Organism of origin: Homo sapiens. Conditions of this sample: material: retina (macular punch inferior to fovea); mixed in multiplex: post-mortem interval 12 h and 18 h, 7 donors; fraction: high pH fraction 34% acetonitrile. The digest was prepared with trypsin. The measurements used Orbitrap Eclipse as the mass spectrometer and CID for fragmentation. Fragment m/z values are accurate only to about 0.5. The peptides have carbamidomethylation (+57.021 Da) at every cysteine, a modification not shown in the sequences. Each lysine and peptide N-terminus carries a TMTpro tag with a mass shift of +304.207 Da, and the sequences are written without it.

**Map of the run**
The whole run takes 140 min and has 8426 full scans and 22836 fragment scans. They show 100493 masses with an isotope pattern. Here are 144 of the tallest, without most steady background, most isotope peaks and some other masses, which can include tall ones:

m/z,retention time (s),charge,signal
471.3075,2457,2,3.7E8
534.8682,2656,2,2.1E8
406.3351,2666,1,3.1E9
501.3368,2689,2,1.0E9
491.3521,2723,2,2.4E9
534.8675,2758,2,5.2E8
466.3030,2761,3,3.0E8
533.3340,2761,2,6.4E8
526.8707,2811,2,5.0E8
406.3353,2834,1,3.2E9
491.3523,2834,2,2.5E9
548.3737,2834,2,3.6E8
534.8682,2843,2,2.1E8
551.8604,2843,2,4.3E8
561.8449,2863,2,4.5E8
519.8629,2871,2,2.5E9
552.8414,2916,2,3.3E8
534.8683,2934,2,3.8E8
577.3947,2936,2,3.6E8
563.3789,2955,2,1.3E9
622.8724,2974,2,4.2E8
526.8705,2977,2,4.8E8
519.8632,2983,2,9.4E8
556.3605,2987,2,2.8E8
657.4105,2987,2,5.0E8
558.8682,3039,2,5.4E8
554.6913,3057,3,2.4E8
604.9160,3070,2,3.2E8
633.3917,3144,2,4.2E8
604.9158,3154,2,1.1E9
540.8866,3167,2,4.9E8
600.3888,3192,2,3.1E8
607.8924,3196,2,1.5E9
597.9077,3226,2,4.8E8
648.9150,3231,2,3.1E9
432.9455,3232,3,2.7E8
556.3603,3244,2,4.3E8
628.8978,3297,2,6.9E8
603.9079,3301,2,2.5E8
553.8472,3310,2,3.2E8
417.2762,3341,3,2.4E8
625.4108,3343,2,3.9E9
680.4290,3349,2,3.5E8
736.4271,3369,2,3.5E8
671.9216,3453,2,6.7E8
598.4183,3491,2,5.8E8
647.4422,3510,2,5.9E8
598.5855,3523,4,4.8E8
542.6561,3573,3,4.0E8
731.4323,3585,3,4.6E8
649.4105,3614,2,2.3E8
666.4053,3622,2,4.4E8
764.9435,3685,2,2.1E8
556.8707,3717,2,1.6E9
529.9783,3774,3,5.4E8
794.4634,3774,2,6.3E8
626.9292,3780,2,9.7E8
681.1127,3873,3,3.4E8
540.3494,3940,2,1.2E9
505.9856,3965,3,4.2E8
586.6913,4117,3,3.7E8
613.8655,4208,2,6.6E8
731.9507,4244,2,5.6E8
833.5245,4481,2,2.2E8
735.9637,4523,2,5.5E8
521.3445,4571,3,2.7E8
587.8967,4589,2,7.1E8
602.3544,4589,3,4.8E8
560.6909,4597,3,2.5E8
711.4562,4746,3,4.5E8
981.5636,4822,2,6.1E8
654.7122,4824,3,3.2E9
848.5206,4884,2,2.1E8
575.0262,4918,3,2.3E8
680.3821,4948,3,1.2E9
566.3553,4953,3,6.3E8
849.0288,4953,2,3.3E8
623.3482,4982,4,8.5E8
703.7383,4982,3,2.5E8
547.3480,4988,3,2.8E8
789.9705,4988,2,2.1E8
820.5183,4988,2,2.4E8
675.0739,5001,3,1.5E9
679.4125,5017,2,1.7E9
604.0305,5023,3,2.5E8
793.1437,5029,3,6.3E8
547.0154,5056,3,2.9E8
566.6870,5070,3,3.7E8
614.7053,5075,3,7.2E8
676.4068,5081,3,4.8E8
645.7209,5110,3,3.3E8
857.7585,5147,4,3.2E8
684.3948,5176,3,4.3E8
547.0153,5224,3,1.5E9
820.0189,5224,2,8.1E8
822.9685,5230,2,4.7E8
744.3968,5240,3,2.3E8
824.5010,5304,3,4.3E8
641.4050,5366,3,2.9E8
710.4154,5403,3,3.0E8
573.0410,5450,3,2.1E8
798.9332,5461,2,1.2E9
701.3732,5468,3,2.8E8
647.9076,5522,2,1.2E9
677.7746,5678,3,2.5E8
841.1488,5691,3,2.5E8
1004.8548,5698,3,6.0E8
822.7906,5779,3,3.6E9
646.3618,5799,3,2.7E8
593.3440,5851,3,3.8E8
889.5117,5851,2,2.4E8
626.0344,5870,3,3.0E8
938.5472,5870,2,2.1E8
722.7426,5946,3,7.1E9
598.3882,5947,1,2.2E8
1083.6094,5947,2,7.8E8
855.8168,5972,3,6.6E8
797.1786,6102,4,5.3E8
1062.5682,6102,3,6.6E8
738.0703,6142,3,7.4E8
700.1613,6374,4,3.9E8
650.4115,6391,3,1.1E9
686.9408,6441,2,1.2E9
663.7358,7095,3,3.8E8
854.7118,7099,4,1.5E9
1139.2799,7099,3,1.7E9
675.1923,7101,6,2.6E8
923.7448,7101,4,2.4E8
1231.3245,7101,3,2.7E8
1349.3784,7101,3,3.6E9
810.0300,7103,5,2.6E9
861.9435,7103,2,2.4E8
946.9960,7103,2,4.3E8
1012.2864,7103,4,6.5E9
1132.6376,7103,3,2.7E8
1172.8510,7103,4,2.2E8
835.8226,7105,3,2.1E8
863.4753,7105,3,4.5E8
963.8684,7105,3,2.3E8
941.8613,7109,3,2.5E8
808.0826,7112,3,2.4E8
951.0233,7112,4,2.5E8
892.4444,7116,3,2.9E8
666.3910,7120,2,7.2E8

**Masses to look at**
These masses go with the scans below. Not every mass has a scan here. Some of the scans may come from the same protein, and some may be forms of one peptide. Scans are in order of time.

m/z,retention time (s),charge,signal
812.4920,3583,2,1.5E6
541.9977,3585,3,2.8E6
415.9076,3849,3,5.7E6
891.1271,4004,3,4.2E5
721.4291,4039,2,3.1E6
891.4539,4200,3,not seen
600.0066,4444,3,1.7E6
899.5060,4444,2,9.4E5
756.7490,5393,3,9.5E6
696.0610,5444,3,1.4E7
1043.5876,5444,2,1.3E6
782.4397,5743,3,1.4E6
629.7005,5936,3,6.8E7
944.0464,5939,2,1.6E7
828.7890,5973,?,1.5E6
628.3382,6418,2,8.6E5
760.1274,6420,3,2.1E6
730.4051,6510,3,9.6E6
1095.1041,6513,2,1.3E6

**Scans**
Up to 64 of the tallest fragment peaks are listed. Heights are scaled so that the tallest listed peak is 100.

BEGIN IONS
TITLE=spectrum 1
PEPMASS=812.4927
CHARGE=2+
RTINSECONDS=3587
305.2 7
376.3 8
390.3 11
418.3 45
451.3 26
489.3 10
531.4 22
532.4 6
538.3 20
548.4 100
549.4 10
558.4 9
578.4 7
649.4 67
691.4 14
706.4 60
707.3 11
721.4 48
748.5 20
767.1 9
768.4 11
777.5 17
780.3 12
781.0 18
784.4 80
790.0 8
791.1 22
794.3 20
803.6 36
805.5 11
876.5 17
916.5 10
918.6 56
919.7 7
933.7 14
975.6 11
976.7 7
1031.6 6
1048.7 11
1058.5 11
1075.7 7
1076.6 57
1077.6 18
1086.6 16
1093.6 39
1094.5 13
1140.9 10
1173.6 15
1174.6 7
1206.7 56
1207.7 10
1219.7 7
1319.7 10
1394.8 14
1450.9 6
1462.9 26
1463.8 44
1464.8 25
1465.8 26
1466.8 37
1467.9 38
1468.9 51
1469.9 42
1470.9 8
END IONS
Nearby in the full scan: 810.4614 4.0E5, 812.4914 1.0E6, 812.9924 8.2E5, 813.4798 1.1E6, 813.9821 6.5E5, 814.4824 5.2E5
Proposed peptide: ICQVLGTPK (99%)
Fragment matches: 390.3 -> a1 | 418.3 -> b1 | 451.3 -> y1 | 531.4 -> y2-NH3 | 532.4 -> y2-NH3 13C | 548.4 -> y2 | 549.4 -> y2 13C | 578.4 -> b2 | 649.4 -> y3 | 706.4 -> y4 or b3 | 803.6 -> precursor-H2O++ | 805.5 -> b4 | 918.6 -> y6 | 919.7 -> y6 13C | 975.6 -> b6 | 976.7 -> b6 13C | 1058.5 -> b7-H2O | 1076.6 -> b7 | 1077.6 -> b7 13C | 1173.6 -> b8 | 1174.6 -> b8 13C | 1206.7 -> y8 | 1207.7 -> y8 13C

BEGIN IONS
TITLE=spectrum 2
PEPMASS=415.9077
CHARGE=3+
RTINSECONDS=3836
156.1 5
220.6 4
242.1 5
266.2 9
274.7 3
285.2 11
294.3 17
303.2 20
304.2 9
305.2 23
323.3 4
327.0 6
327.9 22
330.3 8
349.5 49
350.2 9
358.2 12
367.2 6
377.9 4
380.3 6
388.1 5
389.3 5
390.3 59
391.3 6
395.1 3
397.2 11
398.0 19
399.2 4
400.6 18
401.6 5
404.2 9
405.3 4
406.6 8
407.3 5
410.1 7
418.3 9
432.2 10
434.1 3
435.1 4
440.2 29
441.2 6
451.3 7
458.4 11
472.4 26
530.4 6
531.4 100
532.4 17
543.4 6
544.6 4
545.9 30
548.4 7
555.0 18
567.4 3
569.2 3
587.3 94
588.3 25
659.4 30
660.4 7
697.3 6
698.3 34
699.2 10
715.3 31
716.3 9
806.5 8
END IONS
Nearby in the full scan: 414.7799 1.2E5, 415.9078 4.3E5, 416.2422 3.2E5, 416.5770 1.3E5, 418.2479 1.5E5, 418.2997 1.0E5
Proposed peptide: LIQFHFH (99%)
Fragment matches: 156.1 -> y1 | 220.6 -> y3++ | 285.2 -> y2-H2O | 294.3 -> y4++ | 303.2 -> y2 | 358.2 -> y5++ | 390.3 -> a1 | 404.2 -> b4++ | 418.3 -> b1 | 440.2 -> y3 | 441.2 -> y3 13C | 472.4 -> b5++ | 531.4 -> b2 | 532.4 -> b2 13C | 545.9 -> b6++ | 587.3 -> y4 | 588.3 -> y4 13C | 659.4 -> b3 | 660.4 -> b3 13C | 698.3 -> y5-NH3 | 699.2 -> y5-NH3 13C | 715.3 -> y5 | 716.3 -> y5 13C | 806.5 -> b4

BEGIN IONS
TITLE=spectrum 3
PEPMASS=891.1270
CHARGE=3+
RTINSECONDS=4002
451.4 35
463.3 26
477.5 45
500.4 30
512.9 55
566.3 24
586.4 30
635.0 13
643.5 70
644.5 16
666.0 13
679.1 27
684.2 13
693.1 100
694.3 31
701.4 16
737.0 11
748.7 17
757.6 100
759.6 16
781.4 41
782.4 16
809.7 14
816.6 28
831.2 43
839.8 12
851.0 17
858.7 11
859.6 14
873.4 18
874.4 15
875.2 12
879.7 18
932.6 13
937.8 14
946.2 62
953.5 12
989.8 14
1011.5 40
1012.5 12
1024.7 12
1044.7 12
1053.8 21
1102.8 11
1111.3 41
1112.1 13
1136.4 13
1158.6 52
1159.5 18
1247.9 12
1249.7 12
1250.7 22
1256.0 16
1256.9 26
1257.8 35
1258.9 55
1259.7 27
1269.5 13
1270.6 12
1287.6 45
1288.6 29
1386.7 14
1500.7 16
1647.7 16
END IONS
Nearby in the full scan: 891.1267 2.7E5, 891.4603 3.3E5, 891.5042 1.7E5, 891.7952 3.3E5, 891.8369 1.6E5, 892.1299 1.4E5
Proposed peptide: ILNNGHAFNVEFDDSQDK (99%)
Fragment matches: 451.4 -> y1 | 477.5 -> b6++ | 512.9 -> b7++ | 566.3 -> y2 | 586.4 -> b8++ | 643.5 -> b9++ | 693.1 -> b10++ | 757.6 -> b11++ | 759.6 -> b4 | 781.4 -> y4 | 782.4 -> y4 13C | 816.6 -> b5 | 831.2 -> b12++ | 851.0 -> y12-H2O++ | 879.7 -> b13-H2O++ | 946.2 -> b14++ | 953.5 -> b6 | 989.8 -> b15++ | 1011.5 -> y6 | 1012.5 -> y6 13C | 1024.7 -> b7 | 1044.7 -> b16-H2O++ | 1053.8 -> b16++ | 1111.3 -> b17++ | 1158.6 -> y7 | 1159.5 -> y7 13C | 1287.6 -> y8 | 1288.6 -> y8 13C | 1386.7 -> y9 | 1500.7 -> y10 | 1647.7 -> y11

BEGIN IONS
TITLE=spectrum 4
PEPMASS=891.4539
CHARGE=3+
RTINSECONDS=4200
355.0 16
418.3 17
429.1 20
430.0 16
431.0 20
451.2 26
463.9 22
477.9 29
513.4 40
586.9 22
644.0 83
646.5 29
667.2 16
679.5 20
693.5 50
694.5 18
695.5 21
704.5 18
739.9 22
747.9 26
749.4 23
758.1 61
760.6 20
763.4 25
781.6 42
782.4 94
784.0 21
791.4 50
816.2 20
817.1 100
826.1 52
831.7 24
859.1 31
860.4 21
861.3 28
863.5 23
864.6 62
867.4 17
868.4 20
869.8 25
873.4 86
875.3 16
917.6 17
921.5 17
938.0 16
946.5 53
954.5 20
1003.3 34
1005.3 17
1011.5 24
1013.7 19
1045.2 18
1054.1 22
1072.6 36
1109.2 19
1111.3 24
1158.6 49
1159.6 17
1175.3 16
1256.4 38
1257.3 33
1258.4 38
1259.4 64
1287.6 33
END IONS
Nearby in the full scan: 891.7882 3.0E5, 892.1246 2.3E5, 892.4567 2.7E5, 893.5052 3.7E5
Relative to scan 3, the neutral mass is about 0.98 Da heavier. The peaks in common include scan 3's b12++, b14++, b16++, y1, y4, y6, y7 and y8.
Proposed peptide: ILN(+0.98)NGHAFNVEFDDSQDK (55%); alternatively ILNN(+0.98)GHAFNVEFDDSQDK (45%)
The site of the modification is ambiguous.
Fragment matches (first sequence): 418.3 -> b1 | 451.2 -> y1 | 477.9 -> b6++ | 513.4 -> b7++ or b2-H2O | 586.9 -> b8++ | 644.0 -> b9++ | 646.5 -> b3 | 693.5 -> b10++ | 758.1 -> b11++ | 760.6 -> b4 | 763.4 -> y4-H2O | 781.6 -> y4 | 831.7 -> b12++ | 860.4 -> y12++ | 946.5 -> b14++ | 954.5 -> b6 | 1011.5 -> y6 | 1045.2 -> b16-H2O++ | 1054.1 -> b16++ | 1158.6 -> y7 | 1159.6 -> y7 13C | 1287.6 -> y8

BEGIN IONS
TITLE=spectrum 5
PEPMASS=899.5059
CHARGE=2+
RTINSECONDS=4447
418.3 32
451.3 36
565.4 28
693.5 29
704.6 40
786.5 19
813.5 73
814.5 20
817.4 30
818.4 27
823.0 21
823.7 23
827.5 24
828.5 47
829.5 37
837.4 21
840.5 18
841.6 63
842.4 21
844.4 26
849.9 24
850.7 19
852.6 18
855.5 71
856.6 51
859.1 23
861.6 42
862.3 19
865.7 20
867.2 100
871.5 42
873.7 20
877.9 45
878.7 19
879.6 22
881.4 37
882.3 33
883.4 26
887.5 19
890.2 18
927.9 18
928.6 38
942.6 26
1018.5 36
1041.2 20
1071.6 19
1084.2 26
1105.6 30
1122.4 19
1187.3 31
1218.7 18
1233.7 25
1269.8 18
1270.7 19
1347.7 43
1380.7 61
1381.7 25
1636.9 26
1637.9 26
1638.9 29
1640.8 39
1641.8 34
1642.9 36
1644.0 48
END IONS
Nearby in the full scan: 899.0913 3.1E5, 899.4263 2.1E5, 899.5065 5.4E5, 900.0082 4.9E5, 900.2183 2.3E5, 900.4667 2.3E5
Proposed peptide: IFQYTNFEK (99%)
Fragment matches: 418.3 -> b1 | 451.3 -> y1 | 565.4 -> b2 | 693.5 -> b3 | 841.6 -> y4 | 942.6 -> y5 | 1071.6 -> b6 | 1105.6 -> y6 | 1218.7 -> b7 | 1233.7 -> y7 | 1347.7 -> b8 | 1380.7 -> y8 | 1381.7 -> y8 13C

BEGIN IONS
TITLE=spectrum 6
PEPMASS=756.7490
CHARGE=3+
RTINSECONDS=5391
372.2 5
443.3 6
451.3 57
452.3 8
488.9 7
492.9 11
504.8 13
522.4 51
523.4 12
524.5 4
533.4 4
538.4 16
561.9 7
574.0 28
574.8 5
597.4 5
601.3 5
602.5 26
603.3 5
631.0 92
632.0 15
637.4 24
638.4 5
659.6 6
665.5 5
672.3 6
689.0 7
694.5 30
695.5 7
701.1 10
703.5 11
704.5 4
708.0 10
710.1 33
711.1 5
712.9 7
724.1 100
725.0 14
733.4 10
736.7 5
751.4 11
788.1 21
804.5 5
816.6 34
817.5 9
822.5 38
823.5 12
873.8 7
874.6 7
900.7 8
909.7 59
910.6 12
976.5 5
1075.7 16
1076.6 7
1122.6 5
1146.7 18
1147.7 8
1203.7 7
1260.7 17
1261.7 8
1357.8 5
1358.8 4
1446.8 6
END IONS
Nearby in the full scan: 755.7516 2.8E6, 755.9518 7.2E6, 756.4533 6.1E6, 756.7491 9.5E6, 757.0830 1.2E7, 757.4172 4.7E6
Proposed peptide: VDAILCVAGGWAGGN(+0.98)AK (98%)
Fragment matches: 451.3 -> y1 | 452.3 -> y1 13C | 504.8 -> y7++ | 522.4 -> y2 | 523.4 -> y2 13C | 533.4 -> y8++ | 538.4 -> b7++ | 561.9 -> y9++ | 574.0 -> b8++ | 597.4 -> y10++ | 602.5 -> b9++ | 631.0 -> b10++ | 637.4 -> y3 | 638.4 -> y3 13C | 694.5 -> y4 | 695.5 -> y4 13C | 703.5 -> b4 | 704.5 -> b4 13C | 724.1 -> b11++ | 733.4 -> y5-H2O | 751.4 -> y5 | 788.1 -> b13++ | 804.5 -> y6-H2O | 816.6 -> b14++ or b5 | 822.5 -> y6 | 823.5 -> y6 13C | 909.7 -> b16++ | 976.5 -> b6 | 1075.7 -> b7 | 1076.6 -> b7 13C | 1122.6 -> y9 | 1146.7 -> b8 | 1147.7 -> b8 13C | 1203.7 -> b9 | 1260.7 -> b10 | 1261.7 -> b10 13C | 1446.8 -> b11

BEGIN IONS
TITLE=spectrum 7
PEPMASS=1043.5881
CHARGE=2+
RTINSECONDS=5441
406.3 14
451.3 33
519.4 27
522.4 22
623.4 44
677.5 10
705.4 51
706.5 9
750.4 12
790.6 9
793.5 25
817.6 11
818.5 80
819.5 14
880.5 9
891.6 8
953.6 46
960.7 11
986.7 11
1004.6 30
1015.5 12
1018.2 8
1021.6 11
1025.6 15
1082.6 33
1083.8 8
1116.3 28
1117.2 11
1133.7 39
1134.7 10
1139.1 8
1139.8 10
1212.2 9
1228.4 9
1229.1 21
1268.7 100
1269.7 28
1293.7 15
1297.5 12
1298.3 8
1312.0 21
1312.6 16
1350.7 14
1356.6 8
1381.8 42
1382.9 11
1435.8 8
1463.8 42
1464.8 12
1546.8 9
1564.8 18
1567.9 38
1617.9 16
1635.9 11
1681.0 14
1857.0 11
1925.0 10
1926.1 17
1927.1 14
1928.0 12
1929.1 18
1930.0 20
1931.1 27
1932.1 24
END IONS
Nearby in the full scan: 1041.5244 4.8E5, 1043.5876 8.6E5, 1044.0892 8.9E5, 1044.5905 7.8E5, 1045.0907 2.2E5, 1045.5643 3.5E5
Proposed peptide: TLWIWECGITAK (99%)
Fragment matches: 406.3 -> b1 | 451.3 -> y1 | 519.4 -> b2 | 522.4 -> y2 | 623.4 -> y3 | 677.5 -> a3 | 705.4 -> b3 | 706.5 -> b3 13C | 790.6 -> a4 | 793.5 -> y5 | 818.5 -> b4 | 819.5 -> b4 13C | 953.6 -> y6 | 986.7 -> b5-H2O | 1004.6 -> b5 | 1082.6 -> y7 | 1083.8 -> y7 13C | 1133.7 -> b6 | 1134.7 -> b6 13C | 1268.7 -> y8 | 1269.7 -> y8 13C | 1293.7 -> b7 | 1350.7 -> b8 | 1381.8 -> y9 | 1382.9 -> y9 13C | 1435.8 -> a9 | 1463.8 -> b9 | 1464.8 -> b9 13C | 1546.8 -> b10-H2O | 1564.8 -> b10 | 1567.9 -> y10 | 1617.9 -> b11-H2O | 1635.9 -> b11 | 1681.0 -> y11

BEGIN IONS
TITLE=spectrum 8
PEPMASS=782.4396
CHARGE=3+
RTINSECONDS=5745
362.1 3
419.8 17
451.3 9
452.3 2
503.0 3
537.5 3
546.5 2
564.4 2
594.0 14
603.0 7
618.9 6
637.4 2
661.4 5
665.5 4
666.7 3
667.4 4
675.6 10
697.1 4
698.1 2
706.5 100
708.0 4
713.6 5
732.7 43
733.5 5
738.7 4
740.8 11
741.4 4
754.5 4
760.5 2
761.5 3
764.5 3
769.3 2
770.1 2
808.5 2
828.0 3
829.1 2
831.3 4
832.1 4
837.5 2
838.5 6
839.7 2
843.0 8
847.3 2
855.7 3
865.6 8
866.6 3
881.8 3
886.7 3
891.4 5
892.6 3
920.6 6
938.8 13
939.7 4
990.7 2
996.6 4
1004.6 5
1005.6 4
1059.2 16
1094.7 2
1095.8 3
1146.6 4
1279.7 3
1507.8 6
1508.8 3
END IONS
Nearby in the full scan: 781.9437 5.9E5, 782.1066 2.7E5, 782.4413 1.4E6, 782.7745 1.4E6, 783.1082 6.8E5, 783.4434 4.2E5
Proposed peptide: RFDDPGLMLMGFKPL (99%)
Fragment matches: 419.8 -> b4++ | 618.9 -> b8++ | 661.4 -> y3 | 675.6 -> b9++ | 732.7 -> b10-NH3++ or b14-H2O+++ | 740.8 -> b10++ | 754.5 -> y11++ | 808.5 -> y4 | 838.5 -> b4 | 839.7 -> b4 13C | 843.0 -> b12++ | 865.6 -> y5 | 866.6 -> y5 13C | 996.6 -> y6 | 1059.2 -> b13++ | 1507.8 -> y11 | 1508.8 -> y11 13C

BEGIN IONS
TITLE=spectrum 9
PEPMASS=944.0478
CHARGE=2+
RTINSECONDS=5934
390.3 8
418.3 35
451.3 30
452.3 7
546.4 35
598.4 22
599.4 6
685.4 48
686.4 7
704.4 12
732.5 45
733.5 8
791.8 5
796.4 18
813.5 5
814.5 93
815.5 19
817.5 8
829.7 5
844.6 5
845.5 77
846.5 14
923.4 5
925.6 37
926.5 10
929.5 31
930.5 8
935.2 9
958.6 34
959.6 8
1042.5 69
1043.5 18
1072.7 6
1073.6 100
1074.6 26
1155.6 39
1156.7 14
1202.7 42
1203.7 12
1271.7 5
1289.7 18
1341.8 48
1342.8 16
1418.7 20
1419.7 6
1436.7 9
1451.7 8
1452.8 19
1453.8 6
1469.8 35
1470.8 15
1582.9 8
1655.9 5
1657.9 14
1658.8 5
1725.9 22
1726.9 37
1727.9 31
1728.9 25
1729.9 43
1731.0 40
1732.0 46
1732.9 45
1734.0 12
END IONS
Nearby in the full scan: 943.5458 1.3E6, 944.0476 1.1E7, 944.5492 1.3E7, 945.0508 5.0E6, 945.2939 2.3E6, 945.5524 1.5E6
Proposed peptide: LQWLLDESFK (99%)
Fragment matches: 390.3 -> a1 | 418.3 -> b1 | 451.3 -> y1 | 452.3 -> y1 13C | 546.4 -> b2 | 598.4 -> y2 | 599.4 -> y2 13C | 685.4 -> y3 | 686.4 -> y3 13C | 704.4 -> a3 | 732.5 -> b3 | 733.5 -> b3 13C | 796.4 -> y4-H2O | 814.5 -> y4 | 815.5 -> y4 13C | 817.5 -> a4 | 845.5 -> b4 | 846.5 -> b4 13C | 929.5 -> y5 | 930.5 -> y5 13C | 935.2 -> precursor-H2O++ | 958.6 -> b5 | 959.6 -> b5 13C | 1042.5 -> y6 | 1043.5 -> y6 13C | 1073.6 -> b6 | 1074.6 -> b6 13C | 1155.6 -> y7 | 1156.7 -> y7 13C | 1202.7 -> b7 | 1203.7 -> b7 13C | 1271.7 -> b8-H2O | 1289.7 -> b8 | 1341.8 -> y8 | 1342.8 -> y8 13C | 1418.7 -> b9-H2O | 1436.7 -> b9 | 1451.7 -> y9-H2O | 1452.8 -> y9-NH3 | 1453.8 -> y9-NH3 13C | 1469.8 -> y9 | 1470.8 -> y9 13C

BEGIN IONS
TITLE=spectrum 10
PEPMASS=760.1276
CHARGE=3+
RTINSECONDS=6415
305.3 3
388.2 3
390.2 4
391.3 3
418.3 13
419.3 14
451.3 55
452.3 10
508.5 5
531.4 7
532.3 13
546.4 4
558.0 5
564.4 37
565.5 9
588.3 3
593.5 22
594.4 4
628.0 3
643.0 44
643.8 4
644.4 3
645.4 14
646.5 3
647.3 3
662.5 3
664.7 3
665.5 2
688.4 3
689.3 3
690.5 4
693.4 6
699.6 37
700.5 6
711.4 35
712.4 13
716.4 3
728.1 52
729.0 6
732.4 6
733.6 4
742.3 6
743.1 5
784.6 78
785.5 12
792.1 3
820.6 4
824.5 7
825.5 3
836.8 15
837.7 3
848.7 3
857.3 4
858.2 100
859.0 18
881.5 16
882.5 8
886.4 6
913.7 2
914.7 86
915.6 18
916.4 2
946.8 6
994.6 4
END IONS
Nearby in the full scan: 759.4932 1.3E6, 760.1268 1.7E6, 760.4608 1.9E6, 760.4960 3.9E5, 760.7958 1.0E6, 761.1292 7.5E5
Proposed peptide: AVQ(+0.98)QPDGLAVLGIFLK (50%); alternatively AVQQ(+0.98)PDGLAVLGIFLK (35%); alternatively another sequence or form (15%)
The site of the modification is ambiguous.
Fragment matches (first sequence): 451.3 -> y1 | 452.3 -> y1 13C | 546.4 -> y2-H2O | 564.4 -> y2 | 565.5 -> y2 13C | 593.5 -> b9++ | 643.0 -> b10++ | 693.4 -> y3-H2O | 699.6 -> b11++ | 711.4 -> y3 | 712.4 -> y3 13C | 728.1 -> b12++ | 732.4 -> b4 | 784.6 -> b13++ | 824.5 -> y4 | 825.5 -> y4 13C | 858.2 -> b14++ | 881.5 -> y5 | 882.5 -> y5 13C | 914.7 -> b15++ | 994.6 -> y6

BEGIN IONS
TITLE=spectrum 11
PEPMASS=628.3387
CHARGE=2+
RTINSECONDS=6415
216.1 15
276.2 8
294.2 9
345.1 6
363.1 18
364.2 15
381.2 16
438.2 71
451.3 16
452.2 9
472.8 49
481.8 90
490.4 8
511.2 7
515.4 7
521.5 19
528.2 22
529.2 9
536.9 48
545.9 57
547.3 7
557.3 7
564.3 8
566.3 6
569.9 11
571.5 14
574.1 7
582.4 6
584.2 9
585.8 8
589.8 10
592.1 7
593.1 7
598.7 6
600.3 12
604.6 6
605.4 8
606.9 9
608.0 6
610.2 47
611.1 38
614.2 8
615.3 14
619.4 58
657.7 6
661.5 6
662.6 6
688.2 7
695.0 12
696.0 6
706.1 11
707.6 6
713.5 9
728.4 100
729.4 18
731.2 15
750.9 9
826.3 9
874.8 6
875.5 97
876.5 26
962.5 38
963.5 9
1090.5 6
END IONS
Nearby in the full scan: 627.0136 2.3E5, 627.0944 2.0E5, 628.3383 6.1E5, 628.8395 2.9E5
Proposed peptide: FYIFSQF (99%)
Fragment matches: 276.2 -> y2-H2O | 294.2 -> y2 | 363.1 -> y3-H2O | 381.2 -> y3 | 452.2 -> b1 | 511.2 -> y4-NH3 | 528.2 -> y4 | 529.2 -> y4 13C | 615.3 -> b2 | 619.4 -> precursor-H2O++ | 728.4 -> b3 | 729.4 -> b3 13C | 875.5 -> b4 | 876.5 -> b4 13C | 962.5 -> b5 | 963.5 -> b5 13C | 1090.5 -> b6

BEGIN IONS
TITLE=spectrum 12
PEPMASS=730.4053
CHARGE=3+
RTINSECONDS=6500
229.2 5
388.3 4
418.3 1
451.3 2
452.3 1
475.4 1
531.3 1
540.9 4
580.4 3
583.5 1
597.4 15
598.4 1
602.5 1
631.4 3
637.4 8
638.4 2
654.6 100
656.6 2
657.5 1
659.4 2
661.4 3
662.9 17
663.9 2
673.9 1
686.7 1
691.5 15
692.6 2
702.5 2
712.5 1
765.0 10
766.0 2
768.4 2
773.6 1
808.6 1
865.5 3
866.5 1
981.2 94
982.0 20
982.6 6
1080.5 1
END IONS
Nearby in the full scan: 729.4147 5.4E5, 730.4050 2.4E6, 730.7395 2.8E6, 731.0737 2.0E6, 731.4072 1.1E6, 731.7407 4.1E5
Against scan 8, the neutral mass is about 156.10 Da lighter. Shared peaks include that scan's y3 and y5. Shifted by that mass, divided by the ion's charge: scan 8's b8++ to 540.9 (b7++ here), b9++ to 597.4 (b8++ here), b10++ to 662.9 (b9++ here), b12++ to 765.0 (b11++ here), b13++ to 981.2 (b12++ here).
Proposed peptide: FDDPGLMLMGFKPL (90%)
Fragment matches: 229.2 -> y2 | 540.9 -> b7++ | 597.4 -> b8++ | 661.4 -> y3 | 662.9 -> b9++ | 691.5 -> b10++ | 765.0 -> b11++ | 865.5 -> y5 | 866.5 -> y5 13C | 981.2 -> b12++

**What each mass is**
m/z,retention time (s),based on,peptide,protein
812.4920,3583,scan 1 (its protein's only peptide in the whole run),ICQVLGTPK,MAK (or a close relative) (rests on one peptide)
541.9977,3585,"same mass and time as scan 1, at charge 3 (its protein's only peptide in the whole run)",ICQVLGTPK,MAK (or a close relative) (rests on one peptide)
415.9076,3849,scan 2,LIQFHFH,CA2
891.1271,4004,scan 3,ILNNGHAFNVEFDDSQDK,CA2
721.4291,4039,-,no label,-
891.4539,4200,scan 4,ILN(+0.98)NGHAFNVEFDDSQDK (site uncertain),CA2
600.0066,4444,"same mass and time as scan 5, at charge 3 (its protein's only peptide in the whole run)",IFQYTNFEK,PGGT1B (rests on one peptide)
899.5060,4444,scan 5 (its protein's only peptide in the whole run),IFQYTNFEK,PGGT1B (rests on one peptide)
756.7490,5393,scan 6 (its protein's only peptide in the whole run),VDAILCVAGGWAGGN(+0.98)AK,QDPR (rests on one peptide)
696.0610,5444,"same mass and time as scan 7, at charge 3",TLWIWECGITAK,RNH1
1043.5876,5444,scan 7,TLWIWECGITAK,RNH1
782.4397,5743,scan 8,RFDDPGLMLMGFKPL,XRCC6
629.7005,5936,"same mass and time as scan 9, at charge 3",LQWLLDESFK,ERAP1
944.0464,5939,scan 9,LQWLLDESFK,ERAP1
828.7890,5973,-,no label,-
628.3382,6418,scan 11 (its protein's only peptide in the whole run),FYIFSQF,WASHC4 (rests on one peptide)
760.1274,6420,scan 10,AVQ(+0.98)QPDGLAVLGIFLK (site uncertain),CA2
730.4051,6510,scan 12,FDDPGLMLMGFKPL,XRCC6
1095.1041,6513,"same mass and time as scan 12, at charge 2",FDDPGLMLMGFKPL,XRCC6

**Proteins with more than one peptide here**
- Scans 2, 3, 4 and 10: 3 peptides of Carbonic anhydrase 2 (CA2, P00918). These scans cover residues 59-76, 90-96 and 133-148 of its 260 residues.
- Scans 8 and 12: 2 peptides of X-ray repair cross-complementing protein 6 (XRCC6, P12956). These scans cover residues 339-353 of its 609 residues.